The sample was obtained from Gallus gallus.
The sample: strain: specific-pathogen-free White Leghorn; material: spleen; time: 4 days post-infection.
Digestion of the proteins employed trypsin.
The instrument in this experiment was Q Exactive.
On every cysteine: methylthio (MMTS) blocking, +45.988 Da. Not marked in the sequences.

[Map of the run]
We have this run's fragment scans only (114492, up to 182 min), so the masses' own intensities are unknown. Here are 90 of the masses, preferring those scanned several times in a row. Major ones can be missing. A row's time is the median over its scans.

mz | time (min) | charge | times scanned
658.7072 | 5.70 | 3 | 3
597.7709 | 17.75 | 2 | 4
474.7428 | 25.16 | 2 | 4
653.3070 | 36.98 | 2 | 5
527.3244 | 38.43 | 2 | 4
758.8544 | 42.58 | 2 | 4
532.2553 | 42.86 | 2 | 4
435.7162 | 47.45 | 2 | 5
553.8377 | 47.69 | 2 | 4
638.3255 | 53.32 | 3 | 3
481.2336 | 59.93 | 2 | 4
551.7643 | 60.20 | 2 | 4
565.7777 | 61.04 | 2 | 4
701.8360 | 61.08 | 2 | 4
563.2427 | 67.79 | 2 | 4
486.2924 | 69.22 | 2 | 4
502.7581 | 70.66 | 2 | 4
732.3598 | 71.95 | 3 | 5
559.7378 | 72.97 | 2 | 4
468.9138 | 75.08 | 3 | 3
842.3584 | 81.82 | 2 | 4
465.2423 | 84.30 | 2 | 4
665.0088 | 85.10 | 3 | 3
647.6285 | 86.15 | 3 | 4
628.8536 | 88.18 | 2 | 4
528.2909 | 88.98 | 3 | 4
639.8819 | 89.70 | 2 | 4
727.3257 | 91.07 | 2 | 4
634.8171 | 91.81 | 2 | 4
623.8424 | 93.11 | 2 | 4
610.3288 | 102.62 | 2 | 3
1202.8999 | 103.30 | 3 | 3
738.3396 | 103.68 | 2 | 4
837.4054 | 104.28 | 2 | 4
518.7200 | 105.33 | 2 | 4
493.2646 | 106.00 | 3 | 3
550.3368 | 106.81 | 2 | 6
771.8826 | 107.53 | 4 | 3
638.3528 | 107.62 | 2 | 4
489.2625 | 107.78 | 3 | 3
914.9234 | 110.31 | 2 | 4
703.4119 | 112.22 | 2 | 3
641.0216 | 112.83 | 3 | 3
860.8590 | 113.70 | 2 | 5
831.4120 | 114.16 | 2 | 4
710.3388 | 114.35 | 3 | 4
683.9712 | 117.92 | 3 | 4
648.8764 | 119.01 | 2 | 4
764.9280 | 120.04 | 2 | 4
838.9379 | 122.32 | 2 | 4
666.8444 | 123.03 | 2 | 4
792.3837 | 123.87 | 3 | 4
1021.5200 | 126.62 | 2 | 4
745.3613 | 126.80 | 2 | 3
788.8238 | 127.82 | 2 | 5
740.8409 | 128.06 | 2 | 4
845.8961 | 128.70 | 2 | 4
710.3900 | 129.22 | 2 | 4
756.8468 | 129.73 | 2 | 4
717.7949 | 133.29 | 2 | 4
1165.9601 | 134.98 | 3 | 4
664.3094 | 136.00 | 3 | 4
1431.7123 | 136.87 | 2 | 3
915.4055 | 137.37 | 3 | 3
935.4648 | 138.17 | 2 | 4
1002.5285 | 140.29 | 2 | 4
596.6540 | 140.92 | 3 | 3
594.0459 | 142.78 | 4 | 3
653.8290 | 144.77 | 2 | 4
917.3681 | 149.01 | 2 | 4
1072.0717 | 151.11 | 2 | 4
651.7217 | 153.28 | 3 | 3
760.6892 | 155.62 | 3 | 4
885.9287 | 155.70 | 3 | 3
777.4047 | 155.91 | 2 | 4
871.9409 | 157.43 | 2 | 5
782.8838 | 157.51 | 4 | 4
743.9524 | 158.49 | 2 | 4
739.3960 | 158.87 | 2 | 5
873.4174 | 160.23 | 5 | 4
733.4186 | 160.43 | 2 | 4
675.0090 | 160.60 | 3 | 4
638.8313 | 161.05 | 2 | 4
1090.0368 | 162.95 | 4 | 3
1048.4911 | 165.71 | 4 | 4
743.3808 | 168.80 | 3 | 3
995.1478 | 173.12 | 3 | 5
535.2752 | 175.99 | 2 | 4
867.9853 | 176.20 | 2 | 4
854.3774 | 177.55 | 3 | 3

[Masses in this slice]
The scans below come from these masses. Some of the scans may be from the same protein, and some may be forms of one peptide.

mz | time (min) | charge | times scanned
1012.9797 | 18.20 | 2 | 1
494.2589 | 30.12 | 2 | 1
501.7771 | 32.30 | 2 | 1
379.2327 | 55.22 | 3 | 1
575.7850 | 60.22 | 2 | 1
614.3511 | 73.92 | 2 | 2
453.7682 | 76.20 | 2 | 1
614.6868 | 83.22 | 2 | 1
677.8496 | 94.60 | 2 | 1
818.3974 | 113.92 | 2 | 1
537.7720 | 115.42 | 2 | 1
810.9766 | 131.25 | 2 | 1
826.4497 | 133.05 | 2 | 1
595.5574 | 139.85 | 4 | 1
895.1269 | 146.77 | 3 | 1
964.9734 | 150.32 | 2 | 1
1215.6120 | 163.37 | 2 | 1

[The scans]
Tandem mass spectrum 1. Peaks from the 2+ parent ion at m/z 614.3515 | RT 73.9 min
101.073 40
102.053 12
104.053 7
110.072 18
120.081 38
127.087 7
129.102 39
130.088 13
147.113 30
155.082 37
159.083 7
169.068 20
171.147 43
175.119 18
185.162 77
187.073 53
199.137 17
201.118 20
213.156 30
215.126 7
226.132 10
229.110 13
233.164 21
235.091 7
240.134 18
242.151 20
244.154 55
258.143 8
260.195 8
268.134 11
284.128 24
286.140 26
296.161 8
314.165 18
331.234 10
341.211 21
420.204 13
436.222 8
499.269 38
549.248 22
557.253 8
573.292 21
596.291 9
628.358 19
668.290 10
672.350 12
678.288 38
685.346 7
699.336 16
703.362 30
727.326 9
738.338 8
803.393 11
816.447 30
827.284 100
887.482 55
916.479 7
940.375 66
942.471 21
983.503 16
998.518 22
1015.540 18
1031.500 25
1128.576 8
Top candidate: VLQALENEAIK (99%)
Ion assignments: 129.102 (y1-H2O), 130.088 (y1-NH3), 147.113 (y1), 185.162 (a2), 213.156 (b2), 260.195 (y2), 331.234 (y3), 499.269 (y9-H2O 2+), 685.346 (y6-H2O), 703.362 (y6), 816.447 (y7), 887.482 (y8), 998.518 (y9-NH3), 1015.540 (y9)
Probable second peptide in the scan: VVDLMVHMASK, charge 2, m/z 615.32; its peaks: 436.222 (y4), 672.350 (y6), 803.393 (y7), 916.479 (y8), 1031.500 (y9)

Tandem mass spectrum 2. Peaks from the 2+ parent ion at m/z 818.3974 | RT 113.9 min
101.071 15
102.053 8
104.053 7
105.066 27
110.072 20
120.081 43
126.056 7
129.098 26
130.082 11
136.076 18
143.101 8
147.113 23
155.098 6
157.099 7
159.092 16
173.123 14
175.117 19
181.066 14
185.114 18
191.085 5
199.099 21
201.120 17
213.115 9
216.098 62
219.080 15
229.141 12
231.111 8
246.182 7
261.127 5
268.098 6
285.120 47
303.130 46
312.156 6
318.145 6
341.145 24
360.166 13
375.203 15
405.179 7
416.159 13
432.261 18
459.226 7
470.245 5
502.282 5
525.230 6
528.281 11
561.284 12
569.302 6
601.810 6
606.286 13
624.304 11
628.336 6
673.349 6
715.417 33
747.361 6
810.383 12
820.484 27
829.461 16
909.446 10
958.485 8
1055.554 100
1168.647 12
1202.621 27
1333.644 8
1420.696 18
Top candidate: SQSMFPENPSVWVK (99%)
Ion assignments: 101.071 (immonium Q), 104.053 (immonium M), 120.081 (immonium F), 147.113 (y1), 159.092 (immonium W), 191.085 (int(SM-CO)), 216.098 (b2), 219.080 (int(SM)), 246.182 (y2), 285.120 (b3-H2O), 303.130 (b3), 341.145 (int(PEN)), 416.159 (b4-H2O), 432.261 (y3), 525.230 (int(PENPS)), 528.281 (y9 2+), 601.810 (y10 2+), 624.304 (int(PENPSV)), 715.417 (y6), 829.461 (y7), 1055.554 (y9), 1202.621 (y10), 1420.696 (y12)

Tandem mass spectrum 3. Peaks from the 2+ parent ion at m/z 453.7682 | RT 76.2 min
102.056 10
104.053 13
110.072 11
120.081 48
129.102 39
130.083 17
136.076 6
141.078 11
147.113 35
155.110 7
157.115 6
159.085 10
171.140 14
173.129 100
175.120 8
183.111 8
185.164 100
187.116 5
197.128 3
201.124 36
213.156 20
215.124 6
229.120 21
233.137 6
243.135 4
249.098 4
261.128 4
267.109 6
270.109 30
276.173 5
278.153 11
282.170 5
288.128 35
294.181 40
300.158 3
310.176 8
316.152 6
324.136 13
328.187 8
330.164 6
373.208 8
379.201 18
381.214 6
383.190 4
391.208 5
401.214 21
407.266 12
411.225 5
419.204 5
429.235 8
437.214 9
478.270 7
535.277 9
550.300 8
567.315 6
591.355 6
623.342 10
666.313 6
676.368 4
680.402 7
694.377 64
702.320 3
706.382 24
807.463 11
Top candidate: VIASEIFK (99%)
Ion assignments: 102.056 (immonium E), 120.081 (immonium F), 129.102 (y1-H2O), 147.113 (y1), 185.164 (a2), 294.181 (y2), 330.164 (int(SEI)), 407.266 (y3), 623.342 (y5), 676.368 (y6-H2O), 694.377 (y6), 807.463 (y7)
Probable second peptide in the scan: SLDLVTMK, charge 2, m/z 453.75; its peaks: 201.124 (b2), 278.153 (y2), 316.152 (b3), 379.201 (y3), 429.235 (b4), 478.270 (y4), 591.355 (y5), 706.382 (y6)

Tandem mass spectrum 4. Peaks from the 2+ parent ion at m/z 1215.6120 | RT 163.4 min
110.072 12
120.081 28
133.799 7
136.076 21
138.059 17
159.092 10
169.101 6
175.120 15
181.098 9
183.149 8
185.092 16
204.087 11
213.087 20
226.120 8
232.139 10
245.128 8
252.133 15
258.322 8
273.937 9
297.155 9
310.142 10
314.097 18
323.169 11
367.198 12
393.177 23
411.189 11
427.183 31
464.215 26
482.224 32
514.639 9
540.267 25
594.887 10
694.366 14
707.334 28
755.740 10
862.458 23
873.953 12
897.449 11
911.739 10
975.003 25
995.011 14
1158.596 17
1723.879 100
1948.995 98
Top candidate: DPPTAPGAPIATTETLFELGFER (90%)
Ion assignments: 120.081 (immonium F), 175.120 (y1), 185.092 (a2), 213.087 (b2), 226.120 (int(APG)), 297.155 (int(APGA)), 310.142 (b3), 367.198 (int(PPTA)), 393.177 (b4-H2O), 411.189 (b4), 464.215 (b5-H2O), 482.224 (b5), 707.334 (b8), 862.458 (y15 2+), 897.449 (y7), 975.003 (y18 2+), 1723.879 (y15), 1948.995 (y18)

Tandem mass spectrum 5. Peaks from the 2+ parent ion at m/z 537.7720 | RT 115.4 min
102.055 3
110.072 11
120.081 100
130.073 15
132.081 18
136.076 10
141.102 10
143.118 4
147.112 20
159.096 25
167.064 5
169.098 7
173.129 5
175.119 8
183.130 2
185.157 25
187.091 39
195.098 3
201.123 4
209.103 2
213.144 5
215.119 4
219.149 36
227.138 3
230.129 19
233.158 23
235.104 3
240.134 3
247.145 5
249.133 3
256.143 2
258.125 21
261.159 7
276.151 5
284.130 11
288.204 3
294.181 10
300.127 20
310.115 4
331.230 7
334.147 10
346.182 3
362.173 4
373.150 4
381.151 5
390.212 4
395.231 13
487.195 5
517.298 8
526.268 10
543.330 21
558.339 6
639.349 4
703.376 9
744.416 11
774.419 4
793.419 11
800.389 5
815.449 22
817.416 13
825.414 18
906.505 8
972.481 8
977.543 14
Top candidate: AWNWADLAK (99%)
Ion assignments: 147.112 (y1), 201.123 (y2-NH3), 215.119 (y4-NH3 2+), 230.129 (a2), 258.125 (b2), 331.230 (y3), 517.298 (y5), 703.376 (y6), 800.389 (y7-NH3), 817.416 (y7)

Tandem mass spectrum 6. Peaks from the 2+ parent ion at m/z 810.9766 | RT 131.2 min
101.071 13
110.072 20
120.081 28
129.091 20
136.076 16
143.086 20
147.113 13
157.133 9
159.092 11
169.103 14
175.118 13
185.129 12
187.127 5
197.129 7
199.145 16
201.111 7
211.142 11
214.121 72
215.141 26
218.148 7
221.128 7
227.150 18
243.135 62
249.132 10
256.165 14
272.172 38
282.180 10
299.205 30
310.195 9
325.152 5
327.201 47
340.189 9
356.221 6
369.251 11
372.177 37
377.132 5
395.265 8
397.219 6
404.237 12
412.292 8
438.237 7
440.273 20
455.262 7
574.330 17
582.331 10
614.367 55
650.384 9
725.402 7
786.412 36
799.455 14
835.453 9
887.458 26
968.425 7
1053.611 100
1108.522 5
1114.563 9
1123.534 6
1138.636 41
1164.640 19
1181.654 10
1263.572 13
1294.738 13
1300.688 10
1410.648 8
Top candidate: AAALLQPTLQPLWAK (99%)
Ion assignments: 101.071 (immonium Q), 147.113 (y1), 159.092 (immonium W), 214.121 (b3), 218.148 (y2), 256.165 (int(AAL)), 327.201 (b4), 369.251 (int(AALL)), 404.237 (y3), 582.331 (y10-H2O 2+), 614.367 (y5), 650.384 (int(PTLQPL)), 725.402 (y6-NH3), 1053.611 (y9), 1164.640 (y10-NH3), 1181.654 (y10), 1294.738 (y11)
Probable second peptide in the scan: LEICNLTPDALQSR, charge 2, m/z 809.90; its peaks: 175.118 (y1), 243.135 (b2), 356.221 (b3), 574.330 (y5), 786.412 (y7), 887.458 (y8)

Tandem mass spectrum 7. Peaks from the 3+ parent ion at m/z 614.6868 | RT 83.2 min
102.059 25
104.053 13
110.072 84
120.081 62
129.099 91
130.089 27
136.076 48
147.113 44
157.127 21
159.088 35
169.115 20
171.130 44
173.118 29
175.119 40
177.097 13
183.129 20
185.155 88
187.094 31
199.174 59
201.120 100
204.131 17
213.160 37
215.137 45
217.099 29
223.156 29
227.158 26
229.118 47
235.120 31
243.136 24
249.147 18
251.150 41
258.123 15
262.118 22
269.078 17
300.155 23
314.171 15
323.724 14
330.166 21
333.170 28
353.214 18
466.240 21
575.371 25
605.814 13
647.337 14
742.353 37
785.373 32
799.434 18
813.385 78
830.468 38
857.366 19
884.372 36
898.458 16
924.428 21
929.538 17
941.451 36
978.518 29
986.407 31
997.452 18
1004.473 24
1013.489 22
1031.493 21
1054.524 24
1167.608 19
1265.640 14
Top candidate: unidentified

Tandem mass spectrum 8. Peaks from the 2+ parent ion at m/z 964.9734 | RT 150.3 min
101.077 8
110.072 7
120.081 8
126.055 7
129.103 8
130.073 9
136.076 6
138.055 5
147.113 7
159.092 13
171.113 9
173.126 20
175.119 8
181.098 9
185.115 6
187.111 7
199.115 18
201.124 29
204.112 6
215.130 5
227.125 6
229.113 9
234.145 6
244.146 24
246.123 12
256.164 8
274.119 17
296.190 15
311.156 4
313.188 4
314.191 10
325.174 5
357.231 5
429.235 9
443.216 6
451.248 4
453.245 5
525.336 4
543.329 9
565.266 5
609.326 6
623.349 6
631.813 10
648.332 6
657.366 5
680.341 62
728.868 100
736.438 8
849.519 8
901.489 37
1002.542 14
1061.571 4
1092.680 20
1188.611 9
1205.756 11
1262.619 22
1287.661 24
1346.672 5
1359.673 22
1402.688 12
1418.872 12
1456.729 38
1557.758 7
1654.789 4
Top candidate: SWPTPPPSLCEASQLLR isolated at M+1 (90%)
Ion assignments: 159.092 (immonium W), 175.119 (y1), 246.123 (a2), 274.119 (b2), 631.813 (y11 2+), 680.341 (y12 2+), 728.868 (y13 2+), 1262.619 (y11), 1359.673 (y12), 1456.729 (y13)

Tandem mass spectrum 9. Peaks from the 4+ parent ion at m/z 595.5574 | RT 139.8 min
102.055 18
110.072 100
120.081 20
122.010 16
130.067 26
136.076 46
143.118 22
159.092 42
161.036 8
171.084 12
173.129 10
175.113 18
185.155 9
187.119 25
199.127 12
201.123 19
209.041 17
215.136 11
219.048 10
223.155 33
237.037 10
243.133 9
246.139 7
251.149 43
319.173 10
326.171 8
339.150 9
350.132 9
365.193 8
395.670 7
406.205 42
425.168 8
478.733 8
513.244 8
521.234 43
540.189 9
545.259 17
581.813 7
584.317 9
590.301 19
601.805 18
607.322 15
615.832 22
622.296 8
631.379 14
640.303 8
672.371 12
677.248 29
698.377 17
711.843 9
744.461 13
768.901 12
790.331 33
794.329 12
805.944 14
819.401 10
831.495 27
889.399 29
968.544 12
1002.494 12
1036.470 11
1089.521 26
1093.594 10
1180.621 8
Top candidate: HLSQSSLLLNHLLESWDSGSR (90%)
Ion assignments: 102.055 (immonium E), 110.072 (immonium H), 159.092 (immonium W), 223.155 (a2), 251.149 (b2), 319.173 (y3), 365.193 (int(LNH)), 406.205 (y4), 521.234 (y5), 607.322 (b11-NH3 2+), 615.832 (b11 2+), 622.296 (b6-H2O), 640.303 (b6), 672.371 (b12 2+), 794.329 (y7), 1036.470 (y9), 1093.594 (b10)

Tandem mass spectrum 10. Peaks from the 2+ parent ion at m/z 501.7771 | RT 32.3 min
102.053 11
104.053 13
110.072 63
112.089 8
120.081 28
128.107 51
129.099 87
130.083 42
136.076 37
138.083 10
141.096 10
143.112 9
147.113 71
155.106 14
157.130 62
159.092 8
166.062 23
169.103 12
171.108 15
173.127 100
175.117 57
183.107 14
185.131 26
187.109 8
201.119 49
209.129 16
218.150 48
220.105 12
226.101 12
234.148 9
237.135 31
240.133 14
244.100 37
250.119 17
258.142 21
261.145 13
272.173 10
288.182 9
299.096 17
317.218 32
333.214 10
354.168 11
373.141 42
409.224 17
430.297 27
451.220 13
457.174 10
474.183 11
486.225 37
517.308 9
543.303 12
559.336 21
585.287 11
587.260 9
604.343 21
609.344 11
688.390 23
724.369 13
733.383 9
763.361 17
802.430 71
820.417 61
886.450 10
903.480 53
Top candidate: VTNEELVAK (99%)
Ion assignments: 147.113 (y1), 173.127 (a2), 201.119 (b2), 218.150 (y2), 317.218 (y3), 430.297 (y4), 474.183 (int(TNEE)), 559.336 (y5), 688.390 (y6), 802.430 (y7), 886.450 (y8-NH3), 903.480 (y8)

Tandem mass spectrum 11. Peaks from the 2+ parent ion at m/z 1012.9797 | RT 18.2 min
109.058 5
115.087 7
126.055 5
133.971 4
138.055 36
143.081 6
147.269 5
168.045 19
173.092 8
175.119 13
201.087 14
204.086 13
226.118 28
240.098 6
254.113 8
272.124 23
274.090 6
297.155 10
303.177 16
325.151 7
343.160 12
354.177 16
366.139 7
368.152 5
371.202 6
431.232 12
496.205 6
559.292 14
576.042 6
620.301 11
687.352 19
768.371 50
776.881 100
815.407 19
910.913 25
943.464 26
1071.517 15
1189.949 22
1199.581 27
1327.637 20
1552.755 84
Top candidate: EAAAEPQQQQQQQQQQR isolated at M+1 (99%)
Ion assignments: 115.087 (int(AA-CO)), 143.081 (int(AA)), 173.092 (a2), 175.119 (y1), 201.087 (b2), 226.118 (int(PQ)), 254.113 (b3-H2O), 272.124 (b3), 303.177 (y2), 325.151 (b4-H2O), 343.160 (b4), 354.177 (int(PQQ)), 431.232 (y3), 559.292 (y4), 687.352 (y5), 768.371 (y12-NH3 2+), 776.881 (y12 2+), 815.407 (y6), 943.464 (y7), 1071.517 (y8), 1199.581 (y9), 1327.637 (y10), 1552.755 (y12)

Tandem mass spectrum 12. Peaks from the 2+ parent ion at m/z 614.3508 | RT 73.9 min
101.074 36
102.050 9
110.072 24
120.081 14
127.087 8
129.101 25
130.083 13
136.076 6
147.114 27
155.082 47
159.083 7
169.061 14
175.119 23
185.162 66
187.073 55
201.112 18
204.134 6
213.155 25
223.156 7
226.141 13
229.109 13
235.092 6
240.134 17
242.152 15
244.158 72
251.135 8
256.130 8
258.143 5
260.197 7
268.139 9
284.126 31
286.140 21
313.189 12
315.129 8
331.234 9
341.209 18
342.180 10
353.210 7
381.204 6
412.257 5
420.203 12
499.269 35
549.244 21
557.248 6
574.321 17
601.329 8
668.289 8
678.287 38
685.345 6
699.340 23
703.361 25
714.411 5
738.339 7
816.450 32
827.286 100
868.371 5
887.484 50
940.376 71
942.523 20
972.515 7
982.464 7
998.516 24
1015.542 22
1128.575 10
Same precursor as scan 1 and at about the same time. The peaks in common include scan 1's y1, y2, y3, y6, y7, y8 and y9.
Top candidate: VLQALENEAIK (99%)
Ion assignments: 129.101 (y1-H2O), 147.114 (y1), 185.162 (a2), 260.197 (y2), 313.189 (int(LQA)), 315.129 (int(NEA)), 331.234 (y3), 412.257 (b4), 499.269 (y9-H2O 2+), 574.321 (y5), 685.345 (y6-H2O), 703.361 (y6), 816.450 (y7), 887.484 (y8), 998.516 (y9-NH3), 1015.542 (y9)

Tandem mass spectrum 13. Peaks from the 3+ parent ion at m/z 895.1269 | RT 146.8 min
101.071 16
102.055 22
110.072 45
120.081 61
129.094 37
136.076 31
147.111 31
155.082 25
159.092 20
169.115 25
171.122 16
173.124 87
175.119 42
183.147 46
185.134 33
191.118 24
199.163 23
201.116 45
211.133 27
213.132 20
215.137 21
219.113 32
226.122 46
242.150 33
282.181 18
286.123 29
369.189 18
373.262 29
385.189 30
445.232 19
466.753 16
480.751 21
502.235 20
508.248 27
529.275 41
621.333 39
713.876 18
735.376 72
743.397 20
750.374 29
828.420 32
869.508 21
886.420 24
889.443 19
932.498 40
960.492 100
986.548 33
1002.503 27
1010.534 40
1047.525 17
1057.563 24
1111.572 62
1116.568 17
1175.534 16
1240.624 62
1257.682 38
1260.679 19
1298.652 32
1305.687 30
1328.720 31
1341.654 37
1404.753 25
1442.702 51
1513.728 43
Relative to scan 4, this peptide measures about 253.15 Da heavier. The peaks in common include that scan's y1. Moved by the same mass: that scan's b5 to 735.376 (b7 here), b8 to 960.492 (b10 here).
Top candidate: PRDPPTAPGAPIATTETLFELGFER (99%)
Ion assignments: 102.055 (immonium E), 120.081 (immonium F), 155.082 (int(PG)), 175.119 (y1), 215.137 (int(TL)), 226.122 (y3 2+), 282.181 (int(API)), 369.189 (b3), 445.232 (b9 2+), 480.751 (b10 2+), 508.248 (y4), 529.275 (b11 2+), 621.333 (y5), 713.876 (b15-NH3 2+), 735.376 (b7), 750.374 (y6), 828.420 (b17-H2O 2+), 889.443 (b9), 932.498 (a10), 960.492 (b10), 1010.534 (y8), 1057.563 (b11), 1111.572 (y9), 1240.624 (y10), 1341.654 (y11), 1442.702 (y12), 1513.728 (y13)

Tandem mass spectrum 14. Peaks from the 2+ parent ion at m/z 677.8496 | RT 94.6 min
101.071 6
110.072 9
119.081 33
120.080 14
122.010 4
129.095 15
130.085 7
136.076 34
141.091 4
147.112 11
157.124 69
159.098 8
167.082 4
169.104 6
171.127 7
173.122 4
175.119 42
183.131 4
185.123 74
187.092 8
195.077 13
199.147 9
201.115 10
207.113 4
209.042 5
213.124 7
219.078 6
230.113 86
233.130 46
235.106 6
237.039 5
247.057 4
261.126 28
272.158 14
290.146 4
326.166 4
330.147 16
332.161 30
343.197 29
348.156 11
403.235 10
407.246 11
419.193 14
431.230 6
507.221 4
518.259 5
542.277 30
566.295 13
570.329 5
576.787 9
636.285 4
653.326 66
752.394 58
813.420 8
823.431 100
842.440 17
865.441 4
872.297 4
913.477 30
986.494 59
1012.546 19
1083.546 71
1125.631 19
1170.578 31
Top candidate: ALSPYAVSYLDR (90%)
Ion assignments: 136.076 (immonium Y), 175.119 (y1), 207.113 (int(YA-CO)), 235.106 (int(YA)), 272.158 (b3), 290.146 (y2), 330.147 (int(SPY-H2O)), 332.161 (int(PYA)), 348.156 (int(SPY)), 419.193 (int(SPYA)), 431.230 (int(PYAV)), 518.259 (int(PYAVS)), 542.277 (y9 2+), 566.295 (y4), 576.787 (y10-H2O 2+), 653.326 (y5), 752.394 (y6), 823.431 (y7), 986.494 (y8), 1083.546 (y9), 1170.578 (y10)
Probable second peptide in the scan: TQLVAGTNYFIK, charge 2, m/z 677.87; its peaks: 147.112 (y1), 230.113 (b2), 343.197 (b3), 570.329 (y4), 842.440 (y7), 913.477 (y8), 1012.546 (y9), 1125.631 (y10)

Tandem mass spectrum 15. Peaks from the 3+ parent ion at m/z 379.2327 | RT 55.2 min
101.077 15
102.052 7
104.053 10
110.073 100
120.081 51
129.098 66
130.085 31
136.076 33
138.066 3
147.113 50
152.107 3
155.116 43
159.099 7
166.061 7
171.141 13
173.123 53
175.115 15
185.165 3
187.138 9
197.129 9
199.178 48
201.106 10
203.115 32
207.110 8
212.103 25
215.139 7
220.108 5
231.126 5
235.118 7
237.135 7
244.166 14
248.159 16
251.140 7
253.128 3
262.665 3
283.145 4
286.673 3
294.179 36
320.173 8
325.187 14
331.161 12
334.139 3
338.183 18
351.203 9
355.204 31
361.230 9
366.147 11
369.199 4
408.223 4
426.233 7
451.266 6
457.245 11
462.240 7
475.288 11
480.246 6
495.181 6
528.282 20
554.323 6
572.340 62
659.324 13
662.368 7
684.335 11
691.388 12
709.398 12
Top candidate: LLTVHPNLTK (98%)
Ion assignments: 110.073 (immonium H), 130.085 (y1-NH3), 147.113 (y1), 199.178 (a2), 248.159 (y2), 286.673 (y5 2+), 320.173 (int(TVH-H2O)), 325.187 (int(PNL)), 338.183 (int(TVH)), 355.204 (y6 2+), 426.233 (int(PNLT)), 451.266 (int(LTVH)), 475.288 (y4), 572.340 (y5), 691.388 (y6-H2O), 709.398 (y6)

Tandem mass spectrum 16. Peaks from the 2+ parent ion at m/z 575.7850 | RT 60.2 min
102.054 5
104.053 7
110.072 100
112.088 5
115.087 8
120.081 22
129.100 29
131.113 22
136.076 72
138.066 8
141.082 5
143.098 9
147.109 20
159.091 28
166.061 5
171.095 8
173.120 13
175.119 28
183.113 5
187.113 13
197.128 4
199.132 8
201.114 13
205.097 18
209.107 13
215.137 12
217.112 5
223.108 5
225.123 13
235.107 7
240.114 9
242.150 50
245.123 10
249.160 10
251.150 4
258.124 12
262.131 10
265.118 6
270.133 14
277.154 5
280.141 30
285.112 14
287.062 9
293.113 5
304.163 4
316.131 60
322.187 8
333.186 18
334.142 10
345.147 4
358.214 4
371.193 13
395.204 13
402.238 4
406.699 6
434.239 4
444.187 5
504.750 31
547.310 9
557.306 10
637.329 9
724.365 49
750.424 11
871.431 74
Top candidate: AAHFSLEGYR (99%)
Ion assignments: 102.054 (immonium E), 110.072 (immonium H), 112.088 (immonium R-NH3), 115.087 (a2), 120.081 (immonium F), 136.076 (immonium Y), 175.119 (y1), 235.107 (int(FS)), 262.131 (b3-H2O), 280.141 (b3), 395.204 (y3), 504.750 (y8 2+), 637.329 (y5), 724.365 (y6), 871.431 (y7)

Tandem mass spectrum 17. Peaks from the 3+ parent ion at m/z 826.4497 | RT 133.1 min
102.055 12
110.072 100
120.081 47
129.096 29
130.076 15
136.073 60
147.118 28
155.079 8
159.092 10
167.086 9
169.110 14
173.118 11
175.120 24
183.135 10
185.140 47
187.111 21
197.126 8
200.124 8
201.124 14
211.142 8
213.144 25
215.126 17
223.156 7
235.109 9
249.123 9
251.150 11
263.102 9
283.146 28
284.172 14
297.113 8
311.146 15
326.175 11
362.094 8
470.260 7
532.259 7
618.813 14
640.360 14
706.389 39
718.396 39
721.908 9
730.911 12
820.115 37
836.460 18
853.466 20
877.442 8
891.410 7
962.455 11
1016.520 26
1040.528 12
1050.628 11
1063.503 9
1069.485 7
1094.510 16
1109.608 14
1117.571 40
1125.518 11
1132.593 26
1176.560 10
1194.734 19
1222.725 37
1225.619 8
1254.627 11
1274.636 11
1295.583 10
Top candidate: VLALGARPETTLHTYFPSFLSR isolated at M+1 (90%)
Ion assignments: 102.055 (immonium E), 110.072 (immonium H), 120.081 (immonium F), 136.073 (immonium Y), 175.120 (y1), 201.124 (int(LS)), 223.156 (int(LH-CO)), 235.109 (int(SF)), 251.150 (int(LH)), 618.813 (y10-H2O 2+), 706.389 (y6), 721.908 (b14-H2O 2+), 730.911 (b14 2+), 820.115 (parent-H2O 3+), 853.466 (y7), 1016.520 (y8), 1040.528 (y18 2+), 1117.571 (y9), 1132.593 (y20 2+), 1222.725 (b12), 1254.627 (y10)

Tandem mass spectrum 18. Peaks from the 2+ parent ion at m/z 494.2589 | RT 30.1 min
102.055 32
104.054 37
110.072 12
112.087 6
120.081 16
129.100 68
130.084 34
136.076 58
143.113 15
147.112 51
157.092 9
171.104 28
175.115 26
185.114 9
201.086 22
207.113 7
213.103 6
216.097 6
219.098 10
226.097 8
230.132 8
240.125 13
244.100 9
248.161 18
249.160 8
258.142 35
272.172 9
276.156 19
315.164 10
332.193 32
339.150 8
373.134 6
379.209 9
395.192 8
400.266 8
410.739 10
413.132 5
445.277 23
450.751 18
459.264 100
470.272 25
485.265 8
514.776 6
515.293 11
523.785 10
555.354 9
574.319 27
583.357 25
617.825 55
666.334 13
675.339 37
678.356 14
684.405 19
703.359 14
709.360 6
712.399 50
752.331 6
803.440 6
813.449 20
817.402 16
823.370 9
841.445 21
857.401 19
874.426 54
Top candidate: LGNEEINAK (99%)
Ion assignments: 102.055 (immonium E), 129.100 (y1-H2O), 147.112 (y1), 315.164 (y3-NH3), 332.193 (y3), 445.277 (y4), 574.319 (y5), 703.359 (y6), 817.402 (y7), 857.401 (y8-NH3), 874.426 (y8)

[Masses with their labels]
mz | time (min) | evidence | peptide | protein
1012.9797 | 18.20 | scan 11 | EAAAEPQQQQQQQQQQR isolated at M+1 | TMEM214
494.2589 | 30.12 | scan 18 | LGNEEINAK | MYO1C
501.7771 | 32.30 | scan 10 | VTNEELVAK | TMEM214
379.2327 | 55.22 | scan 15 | LLTVHPNLTK | TMEM214
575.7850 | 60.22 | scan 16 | AAHFSLEGYR | TMEM214
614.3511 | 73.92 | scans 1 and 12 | VLQALENEAIK | MYO1C
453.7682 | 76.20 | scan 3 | VIASEIFK | MYO1C
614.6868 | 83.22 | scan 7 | unassigned | -
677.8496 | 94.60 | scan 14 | ALSPYAVSYLDR | TMEM214
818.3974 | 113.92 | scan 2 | SQSMFPENPSVWVK | TMEM214
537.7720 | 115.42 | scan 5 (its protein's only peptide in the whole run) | AWNWADLAK | THO complex 6 (A0A8V0XD98) (rests on one peptide)
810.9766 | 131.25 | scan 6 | AAALLQPTLQPLWAK | TMEM214
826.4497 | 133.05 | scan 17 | VLALGARPETTLHTYFPSFLSR isolated at M+1 | TMEM214
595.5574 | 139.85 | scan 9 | HLSQSSLLLNHLLESWDSGSR | TMEM214
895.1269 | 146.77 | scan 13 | PRDPPTAPGAPIATTETLFELGFER | TMEM214
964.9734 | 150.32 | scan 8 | SWPTPPPSLCEASQLLR isolated at M+1 | MYO1C
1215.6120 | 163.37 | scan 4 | DPPTAPGAPIATTETLFELGFER | TMEM214

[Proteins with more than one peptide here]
- Scans 1, 3, 8, 12 and 18: 4 peptides of Unconventional myosin-Ic (MYO1C, Q5ZLA6). These scans cover residues 797-813, 840-847 and 866-885 of its 1028 residues.
- Scans 2, 4, 6, 9, 10, 11, 13, 14, 15, 16 and 17: 11 peptides of Transmembrane protein 214 (TMEM214, A0A8V0XVN2). These scans cover residues 27-51, 59-75, 119-132, 278-299, 340-361, 399-419, 434-442, 521-530 and 543-557 of its 678 residues.